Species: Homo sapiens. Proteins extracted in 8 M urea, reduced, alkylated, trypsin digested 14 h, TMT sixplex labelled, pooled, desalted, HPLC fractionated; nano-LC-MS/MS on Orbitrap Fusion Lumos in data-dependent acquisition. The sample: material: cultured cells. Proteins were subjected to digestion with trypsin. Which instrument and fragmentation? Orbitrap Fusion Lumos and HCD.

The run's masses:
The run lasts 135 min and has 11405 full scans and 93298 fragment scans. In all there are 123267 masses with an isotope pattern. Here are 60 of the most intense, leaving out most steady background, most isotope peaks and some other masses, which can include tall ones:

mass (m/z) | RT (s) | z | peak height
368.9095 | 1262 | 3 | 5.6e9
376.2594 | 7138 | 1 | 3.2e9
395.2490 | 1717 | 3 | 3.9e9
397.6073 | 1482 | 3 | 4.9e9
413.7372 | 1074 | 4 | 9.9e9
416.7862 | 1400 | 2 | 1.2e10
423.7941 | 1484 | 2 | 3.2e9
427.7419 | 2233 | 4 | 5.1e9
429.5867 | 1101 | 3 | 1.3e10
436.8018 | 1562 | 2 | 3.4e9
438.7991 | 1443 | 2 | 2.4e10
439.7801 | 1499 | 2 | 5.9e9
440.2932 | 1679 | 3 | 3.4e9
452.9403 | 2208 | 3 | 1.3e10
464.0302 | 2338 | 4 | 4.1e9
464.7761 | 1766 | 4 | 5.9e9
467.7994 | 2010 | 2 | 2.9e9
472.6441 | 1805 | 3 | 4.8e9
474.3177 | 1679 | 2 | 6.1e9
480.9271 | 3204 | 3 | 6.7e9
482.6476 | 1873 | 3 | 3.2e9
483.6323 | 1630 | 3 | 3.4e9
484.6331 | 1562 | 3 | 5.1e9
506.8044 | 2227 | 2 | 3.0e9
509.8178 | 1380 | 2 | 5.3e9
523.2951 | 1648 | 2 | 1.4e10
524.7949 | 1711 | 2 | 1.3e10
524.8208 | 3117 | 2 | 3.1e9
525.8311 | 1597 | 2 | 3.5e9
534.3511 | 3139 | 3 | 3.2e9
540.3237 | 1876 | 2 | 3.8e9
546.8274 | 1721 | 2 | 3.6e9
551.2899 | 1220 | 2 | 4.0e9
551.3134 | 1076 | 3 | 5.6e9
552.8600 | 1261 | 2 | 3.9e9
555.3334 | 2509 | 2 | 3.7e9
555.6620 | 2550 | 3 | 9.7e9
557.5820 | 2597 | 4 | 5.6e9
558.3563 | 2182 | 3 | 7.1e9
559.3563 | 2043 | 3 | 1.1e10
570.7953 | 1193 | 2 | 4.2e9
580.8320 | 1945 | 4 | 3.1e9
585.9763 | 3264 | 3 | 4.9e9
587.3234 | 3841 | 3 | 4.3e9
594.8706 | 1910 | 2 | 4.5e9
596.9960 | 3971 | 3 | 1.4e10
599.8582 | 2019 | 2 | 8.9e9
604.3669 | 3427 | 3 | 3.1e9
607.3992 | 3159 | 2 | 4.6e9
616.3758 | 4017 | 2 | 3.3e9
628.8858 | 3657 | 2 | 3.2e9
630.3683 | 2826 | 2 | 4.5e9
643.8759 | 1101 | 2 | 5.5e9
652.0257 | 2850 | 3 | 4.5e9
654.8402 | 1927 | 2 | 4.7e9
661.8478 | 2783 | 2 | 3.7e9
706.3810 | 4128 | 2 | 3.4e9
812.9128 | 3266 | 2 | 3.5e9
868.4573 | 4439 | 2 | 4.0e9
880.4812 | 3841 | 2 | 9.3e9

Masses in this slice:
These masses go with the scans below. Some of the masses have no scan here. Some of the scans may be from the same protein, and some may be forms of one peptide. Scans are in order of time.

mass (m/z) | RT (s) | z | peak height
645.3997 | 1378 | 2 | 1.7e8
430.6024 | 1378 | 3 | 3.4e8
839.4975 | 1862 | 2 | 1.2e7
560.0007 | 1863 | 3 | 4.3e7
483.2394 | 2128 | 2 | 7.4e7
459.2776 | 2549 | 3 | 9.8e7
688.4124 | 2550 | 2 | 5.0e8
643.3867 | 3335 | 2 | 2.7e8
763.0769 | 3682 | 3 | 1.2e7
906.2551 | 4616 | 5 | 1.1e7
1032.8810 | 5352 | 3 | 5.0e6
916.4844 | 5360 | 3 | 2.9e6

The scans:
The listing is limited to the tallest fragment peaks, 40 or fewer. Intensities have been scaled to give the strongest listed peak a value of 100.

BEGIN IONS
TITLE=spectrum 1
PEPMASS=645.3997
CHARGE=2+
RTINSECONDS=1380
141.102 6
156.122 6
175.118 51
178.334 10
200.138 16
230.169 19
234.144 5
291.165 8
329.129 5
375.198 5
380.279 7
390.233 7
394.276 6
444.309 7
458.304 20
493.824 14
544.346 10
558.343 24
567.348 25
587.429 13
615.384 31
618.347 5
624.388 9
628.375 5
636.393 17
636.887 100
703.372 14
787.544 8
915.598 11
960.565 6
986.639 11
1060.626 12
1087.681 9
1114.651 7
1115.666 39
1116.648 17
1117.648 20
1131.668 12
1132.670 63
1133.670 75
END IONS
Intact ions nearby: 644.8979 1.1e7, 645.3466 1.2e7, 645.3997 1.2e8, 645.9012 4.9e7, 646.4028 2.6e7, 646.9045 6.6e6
Annotation: y1 at 175.118, y3 at 375.198, y6 at 703.372, b1 at 587.429, b3 at 787.544, b4 at 915.598, b4(2+) at 458.304, b5 at 986.639, b5(2+) at 493.824, b6(2+) at 558.343, precursor-H2O(2+) at 636.393, precursor-NH3(2+) at 636.887, cleaved tag at 230.169
Suggested sequence: [+229.1629]-K[+229.1629]SLQAER
Estimated confidence: 95%

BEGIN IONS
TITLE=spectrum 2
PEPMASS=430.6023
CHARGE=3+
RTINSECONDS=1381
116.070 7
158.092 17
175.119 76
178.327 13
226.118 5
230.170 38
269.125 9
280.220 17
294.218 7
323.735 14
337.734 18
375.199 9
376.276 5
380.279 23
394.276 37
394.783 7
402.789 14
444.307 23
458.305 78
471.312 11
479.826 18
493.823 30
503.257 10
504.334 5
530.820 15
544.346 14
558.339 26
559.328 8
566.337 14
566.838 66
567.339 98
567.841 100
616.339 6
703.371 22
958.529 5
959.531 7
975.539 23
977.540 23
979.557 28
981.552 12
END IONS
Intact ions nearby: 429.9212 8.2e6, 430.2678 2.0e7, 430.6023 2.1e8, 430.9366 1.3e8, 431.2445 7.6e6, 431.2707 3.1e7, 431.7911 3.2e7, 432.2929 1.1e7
The same neutral mass as scan 1, at another charge and at about the same time. The peaks in common include scan 1's b4(2+), b5(2+), b6(2+), y1, y3 and y6.
Annotation: y1 at 175.119, y3 at 375.199, y4 at 503.257, y5 at 616.339, y6 at 703.371, b1(2+) at 294.218, b2(2+) at 337.734, b3(2+) at 394.276, b4(2+) at 458.305, b5(2+) at 493.823, b6(2+) at 558.339, y1-NH3 at 158.092, cleaved tag at 230.170
Suggested sequence: [+229.1629]-K[+229.1629]SLQAER
Estimated confidence: 99%

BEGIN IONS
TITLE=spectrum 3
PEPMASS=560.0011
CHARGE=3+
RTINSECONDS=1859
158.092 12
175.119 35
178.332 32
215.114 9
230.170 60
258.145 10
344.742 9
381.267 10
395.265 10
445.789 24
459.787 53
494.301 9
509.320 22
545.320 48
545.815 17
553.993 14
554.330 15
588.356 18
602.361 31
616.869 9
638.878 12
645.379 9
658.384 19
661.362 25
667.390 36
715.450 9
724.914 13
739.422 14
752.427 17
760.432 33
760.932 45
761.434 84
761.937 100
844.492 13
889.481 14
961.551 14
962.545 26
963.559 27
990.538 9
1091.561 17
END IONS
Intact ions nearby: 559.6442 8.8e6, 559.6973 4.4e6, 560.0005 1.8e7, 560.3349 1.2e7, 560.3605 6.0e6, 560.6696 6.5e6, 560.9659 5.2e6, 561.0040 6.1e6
Annotation: y1 at 175.119, y7 at 661.362, y8 at 760.432, y9 at 889.481, y11 at 1091.561, b2(2+) at 344.742, b3(2+) at 395.265, b4(2+) at 459.787, b5(2+) at 509.320, b7(2+) at 588.356, b8(2+) at 638.878, b9(2+) at 667.390, y1-NH3 at 158.092, y2-NH3 at 215.114, b9-H2O(2+) at 658.384, precursor-H2O(3+) at 553.993, precursor-NH3(3+) at 554.330, internal-VTG at 258.145, cleaved tag at 230.170
Suggested sequence: [+229.1629]-K[+229.1629]TTEVTGTGLGR
Estimated confidence: 99%

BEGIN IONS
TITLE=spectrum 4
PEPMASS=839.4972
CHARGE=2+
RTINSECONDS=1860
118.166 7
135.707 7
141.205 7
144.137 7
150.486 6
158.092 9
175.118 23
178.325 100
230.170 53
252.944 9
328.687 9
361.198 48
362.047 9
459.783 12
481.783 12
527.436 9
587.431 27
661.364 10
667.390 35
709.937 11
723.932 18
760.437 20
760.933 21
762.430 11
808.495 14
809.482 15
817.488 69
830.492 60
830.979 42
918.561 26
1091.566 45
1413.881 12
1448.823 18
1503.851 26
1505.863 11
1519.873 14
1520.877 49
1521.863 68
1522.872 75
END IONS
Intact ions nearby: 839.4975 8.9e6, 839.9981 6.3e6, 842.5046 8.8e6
The same neutral mass as scan 3, at another charge and at about the same time. The peaks in common include scan 3's b9(2+), y1, y7, y8 and y11.
Annotation: y1 at 175.118, y7 at 661.364, y8 at 760.437, y11 at 1091.566, b1 at 587.431, b4 at 918.561, b9(2+) at 667.390, b10(2+) at 723.932, b11 at 1503.851, y1-NH3 at 158.092, precursor-H2O(2+) at 830.492, precursor-NH3(2+) at 830.979, cleaved tag at 230.170
Suggested sequence: [+229.1629]-K[+229.1629]TTEVTGTGLGR
Estimated confidence: 99%

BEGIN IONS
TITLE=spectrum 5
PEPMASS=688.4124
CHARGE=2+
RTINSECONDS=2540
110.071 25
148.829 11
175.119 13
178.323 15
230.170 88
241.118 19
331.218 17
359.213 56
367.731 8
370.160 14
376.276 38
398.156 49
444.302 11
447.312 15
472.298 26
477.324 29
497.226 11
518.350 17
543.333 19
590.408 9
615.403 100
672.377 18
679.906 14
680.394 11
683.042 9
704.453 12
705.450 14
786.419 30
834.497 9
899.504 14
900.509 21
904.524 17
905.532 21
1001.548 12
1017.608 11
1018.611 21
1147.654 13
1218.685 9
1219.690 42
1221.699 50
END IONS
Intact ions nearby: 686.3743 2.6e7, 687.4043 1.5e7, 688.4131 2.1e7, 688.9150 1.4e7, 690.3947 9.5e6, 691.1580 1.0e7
Annotation: y1 at 376.276, y2 at 477.324, y3 at 590.408, y4 at 704.453, y6 at 904.524, y7 at 1017.608, b1 at 359.213, b2 at 472.298, b3 at 543.333, b4 at 672.377, b5 at 786.419, b6 at 899.504, a1 at 331.218, a2 at 444.302, precursor-NH3(2+) at 679.906, cleaved tag at 230.170
Suggested sequence: [+229.1629]-EIAENITK[+229.1629]
Estimated confidence: 99%

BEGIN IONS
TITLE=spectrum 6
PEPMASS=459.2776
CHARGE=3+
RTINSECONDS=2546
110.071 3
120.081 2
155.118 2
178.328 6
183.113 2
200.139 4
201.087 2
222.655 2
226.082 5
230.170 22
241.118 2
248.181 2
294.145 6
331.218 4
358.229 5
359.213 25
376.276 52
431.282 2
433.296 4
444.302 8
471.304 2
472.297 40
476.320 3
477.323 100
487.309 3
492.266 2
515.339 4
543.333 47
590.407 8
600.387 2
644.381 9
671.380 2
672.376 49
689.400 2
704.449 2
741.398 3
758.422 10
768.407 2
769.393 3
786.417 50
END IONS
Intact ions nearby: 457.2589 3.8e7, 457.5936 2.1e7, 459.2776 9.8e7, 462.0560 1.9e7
The same neutral mass as scan 5, at another charge and at about the same time. Recurring here: that scan's b2, b3, b4, b5, y1, y2, y3 and y4.
Annotation: y1 at 376.276, y2 at 477.323, y3 at 590.407, y4 at 704.449, b1 at 359.213, b2 at 472.297, b3 at 543.333, b4 at 672.376, b5 at 786.417, b5-H2O at 768.407, b5-NH3 at 769.393, a1 at 331.218, a2 at 444.302, a3 at 515.339, a4 at 644.381, a5 at 758.422, internal-AE at 201.087, cleaved tag at 230.170
Suggested sequence: [+229.1629]-EIAENITK[+229.1629]
Estimated confidence: 99%

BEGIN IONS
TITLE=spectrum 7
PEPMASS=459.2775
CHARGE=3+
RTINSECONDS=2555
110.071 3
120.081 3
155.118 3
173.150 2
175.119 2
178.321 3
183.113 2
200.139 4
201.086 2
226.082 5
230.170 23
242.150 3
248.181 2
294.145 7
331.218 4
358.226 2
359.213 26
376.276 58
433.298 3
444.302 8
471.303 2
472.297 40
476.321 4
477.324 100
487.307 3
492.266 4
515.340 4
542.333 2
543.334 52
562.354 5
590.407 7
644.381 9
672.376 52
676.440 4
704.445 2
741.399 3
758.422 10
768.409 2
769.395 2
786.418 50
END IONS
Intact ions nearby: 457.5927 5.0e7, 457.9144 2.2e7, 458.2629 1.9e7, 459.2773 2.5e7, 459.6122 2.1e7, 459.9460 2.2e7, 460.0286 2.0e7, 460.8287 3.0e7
The same precursor as scan 6 and at about the same time. Shared peaks include that scan's b2, b3, b4, b5, y1, y2, y3 and y4.
Annotation: y1 at 376.276, y2 at 477.324, y3 at 590.407, y4 at 704.445, b1 at 359.213, b2 at 472.297, b3 at 543.334, b4 at 672.376, b5 at 786.418, b5-H2O at 768.409, b5-NH3 at 769.395, a1 at 331.218, a2 at 444.302, a3 at 515.340, a4 at 644.381, a5 at 758.422, internal-AE at 201.086, cleaved tag at 230.170
Suggested sequence: [+229.1629]-EIAENITK[+229.1629]
Estimated confidence: 99%

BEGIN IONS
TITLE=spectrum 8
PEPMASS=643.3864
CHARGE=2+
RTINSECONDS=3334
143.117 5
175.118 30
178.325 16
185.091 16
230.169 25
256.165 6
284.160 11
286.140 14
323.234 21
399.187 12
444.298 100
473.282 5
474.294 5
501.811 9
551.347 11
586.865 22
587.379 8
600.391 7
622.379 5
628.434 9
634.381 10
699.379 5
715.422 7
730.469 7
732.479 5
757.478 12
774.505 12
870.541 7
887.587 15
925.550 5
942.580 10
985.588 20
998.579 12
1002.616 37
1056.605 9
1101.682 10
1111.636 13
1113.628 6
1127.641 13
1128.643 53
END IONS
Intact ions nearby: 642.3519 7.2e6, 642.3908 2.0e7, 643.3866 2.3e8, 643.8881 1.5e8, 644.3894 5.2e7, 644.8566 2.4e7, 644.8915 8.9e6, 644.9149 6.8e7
Annotation: y1 at 175.118, y4 at 774.505, y5 at 887.587, y5(2+) at 444.298, y6 at 1002.616, y6(2+) at 501.811, y7 at 1101.682, y7(2+) at 551.347, y8(2+) at 586.865, b2 at 185.091, b3 at 284.160, b4 at 399.187, b7 at 998.579, y3-NH3 at 628.434, y4-NH3 at 757.478, y6-NH3 at 985.588, a3 at 256.165, precursor-H2O(2+) at 634.381, internal-AVD at 286.140, internal-LEK[+229.1629] at 600.391, internal-DLEK[+229.1629] at 715.422, cleaved tag at 230.169
Suggested sequence: [+42.0106]-AAVDLEK[+229.1629]LR
Estimated confidence: 99%

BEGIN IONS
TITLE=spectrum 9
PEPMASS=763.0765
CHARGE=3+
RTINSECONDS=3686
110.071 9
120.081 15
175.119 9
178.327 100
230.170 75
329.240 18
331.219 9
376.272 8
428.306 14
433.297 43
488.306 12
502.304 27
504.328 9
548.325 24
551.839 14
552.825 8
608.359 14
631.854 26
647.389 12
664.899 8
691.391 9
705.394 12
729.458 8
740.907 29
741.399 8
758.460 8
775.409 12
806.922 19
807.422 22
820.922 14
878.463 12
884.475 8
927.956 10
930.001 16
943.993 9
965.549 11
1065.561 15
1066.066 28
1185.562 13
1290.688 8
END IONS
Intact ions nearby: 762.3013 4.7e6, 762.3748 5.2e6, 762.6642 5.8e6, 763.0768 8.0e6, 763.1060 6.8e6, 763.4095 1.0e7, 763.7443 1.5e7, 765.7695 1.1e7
Annotation: y1 at 376.272, y2 at 433.297, y3 at 548.325, y4 at 647.389, y5 at 807.422, y6 at 878.463, y8 at 1185.562, b1 at 331.219, b4(2+) at 502.304, b5(2+) at 551.839, b6(2+) at 631.854, b7(2+) at 705.394, b8(2+) at 740.907, b9(2+) at 820.922, imm. F at 120.081, cleaved tag at 230.170
Suggested sequence: [+229.1629]-TWK[+229.1629]EVC[+57.0215]FAC[+57.0215]VDGK[+229.1629]
Estimated confidence: 99%

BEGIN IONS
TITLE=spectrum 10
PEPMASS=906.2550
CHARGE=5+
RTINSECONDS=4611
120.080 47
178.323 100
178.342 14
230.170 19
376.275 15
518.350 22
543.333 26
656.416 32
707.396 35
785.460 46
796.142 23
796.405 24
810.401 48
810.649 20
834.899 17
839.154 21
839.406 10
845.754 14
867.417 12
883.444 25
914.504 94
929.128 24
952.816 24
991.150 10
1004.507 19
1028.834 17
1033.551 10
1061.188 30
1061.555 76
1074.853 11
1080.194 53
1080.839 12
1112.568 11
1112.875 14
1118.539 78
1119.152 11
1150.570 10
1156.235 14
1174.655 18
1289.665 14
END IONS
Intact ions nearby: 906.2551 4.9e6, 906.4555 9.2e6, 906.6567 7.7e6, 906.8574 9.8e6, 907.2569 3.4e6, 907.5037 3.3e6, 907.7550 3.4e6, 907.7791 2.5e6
Annotation: y1 at 376.275, y3 at 518.350, y8(2+) at 707.396, y12(2+) at 1004.507, y17(3+) at 845.754, y18(3+) at 883.444, y19(3+) at 929.128, y20(3+) at 952.816, y22(3+) at 1028.834, y23(3+) at 1061.188, y24(3+) at 1080.194, y25(3+) at 1118.539, y26(3+) at 1156.235, b3 at 543.333, b4 at 656.416, b5 at 785.460, b6 at 914.504, b8 at 1174.655, imm. F at 120.080, cleaved tag at 230.170
Suggested sequence: [+229.1629]-LAELEEFIN[+0.9840]GPNNAHIQQVGDRC[+57.0215]YDEK[+229.1629]MYDAAK[+229.1629]
Estimated confidence: 30%

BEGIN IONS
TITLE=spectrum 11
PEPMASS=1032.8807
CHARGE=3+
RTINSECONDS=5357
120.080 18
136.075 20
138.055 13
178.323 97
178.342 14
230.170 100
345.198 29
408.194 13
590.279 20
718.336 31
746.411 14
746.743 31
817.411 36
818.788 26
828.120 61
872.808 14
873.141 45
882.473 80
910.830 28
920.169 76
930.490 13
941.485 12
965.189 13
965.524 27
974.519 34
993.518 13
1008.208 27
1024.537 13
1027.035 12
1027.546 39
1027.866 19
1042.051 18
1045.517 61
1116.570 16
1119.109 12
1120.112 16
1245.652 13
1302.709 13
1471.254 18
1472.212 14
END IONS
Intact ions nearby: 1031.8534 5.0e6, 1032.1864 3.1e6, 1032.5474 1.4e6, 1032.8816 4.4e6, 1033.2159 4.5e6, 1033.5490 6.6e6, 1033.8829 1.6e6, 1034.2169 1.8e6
Annotation: -
Suggested sequence: unidentified

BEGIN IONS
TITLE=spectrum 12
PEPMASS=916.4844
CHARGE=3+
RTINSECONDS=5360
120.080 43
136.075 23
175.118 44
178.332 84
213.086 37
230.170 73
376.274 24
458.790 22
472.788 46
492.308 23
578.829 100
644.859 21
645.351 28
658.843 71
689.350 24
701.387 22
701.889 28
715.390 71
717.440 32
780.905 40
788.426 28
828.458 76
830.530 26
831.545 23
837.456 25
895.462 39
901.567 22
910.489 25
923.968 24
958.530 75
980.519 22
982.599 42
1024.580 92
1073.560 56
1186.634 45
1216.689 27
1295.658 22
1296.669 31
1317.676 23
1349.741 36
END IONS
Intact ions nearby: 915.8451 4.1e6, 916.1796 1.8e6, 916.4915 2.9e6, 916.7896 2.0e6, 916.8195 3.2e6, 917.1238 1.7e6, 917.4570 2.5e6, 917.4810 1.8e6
Annotation: y1 at 175.118, y6 at 689.350, y7 at 788.426, y9 at 958.530, y10 at 1073.560, y11 at 1186.634, y12 at 1317.676, b3 at 830.530, b4(2+) at 472.788, b6(2+) at 578.829, b7(2+) at 658.843, b8(2+) at 715.390, b9(2+) at 780.905, b10(2+) at 837.456, b5-NH3 at 1024.580, b10-H2O(2+) at 828.458, precursor-NH3(3+) at 910.489, internal-PD at 213.086, cleaved tag at 230.170
Suggested sequence: [+229.1629]-GK[+229.1629]WNPDC[+57.0215]LMIDGLVSQLGER isolated at M+1
Estimated confidence: 99%

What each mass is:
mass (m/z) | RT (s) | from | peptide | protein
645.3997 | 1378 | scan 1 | [+229.1629]-K[+229.1629]SLQAER | RARS1
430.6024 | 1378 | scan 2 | [+229.1629]-K[+229.1629]SLQAER | RARS1
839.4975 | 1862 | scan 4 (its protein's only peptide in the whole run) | [+229.1629]-K[+229.1629]TTEVTGTGLGR | AHCTF1 (rests on one peptide)
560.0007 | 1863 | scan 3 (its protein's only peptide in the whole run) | [+229.1629]-K[+229.1629]TTEVTGTGLGR | AHCTF1 (rests on one peptide)
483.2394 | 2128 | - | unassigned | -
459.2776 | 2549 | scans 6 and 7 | [+229.1629]-EIAENITK[+229.1629] | RARS1
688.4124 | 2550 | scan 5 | [+229.1629]-EIAENITK[+229.1629] | RARS1
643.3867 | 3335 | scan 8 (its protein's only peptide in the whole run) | [+42.0106]-AAVDLEK[+229.1629]LR | PFKL (rests on one peptide)
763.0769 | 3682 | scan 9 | [+229.1629]-TWK[+229.1629]EVC[+57.0215]FAC[+57.0215]VDGK[+229.1629] | CLTC
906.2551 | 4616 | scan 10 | [+229.1629]-LAELEEFIN[+0.9840]GPNNAHIQQVGDRC[+57.0215]YDEK[+229.1629]MYDAAK[+229.1629] (only a guess) | CLTC, if the peptide is right
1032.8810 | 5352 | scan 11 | unassigned | -
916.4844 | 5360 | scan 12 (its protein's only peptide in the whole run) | [+229.1629]-GK[+229.1629]WNPDC[+57.0215]LMIDGLVSQLGER isolated at M+1 | AHCTF1 (rests on one peptide)

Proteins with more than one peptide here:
- Scans 1, 2, 5, 6 and 7: 2 peptides of Arginine--tRNA ligase, cytoplasmic (RARS1, P54136). These scans cover residues 60-66 and 136-143 of its 660 residues.
- Scans 3, 4 and 12: 2 peptides of Protein ELYS (AHCTF1, Q8WYP5). These scans cover residues 716-735 and 2237-2248 of its 2266 residues.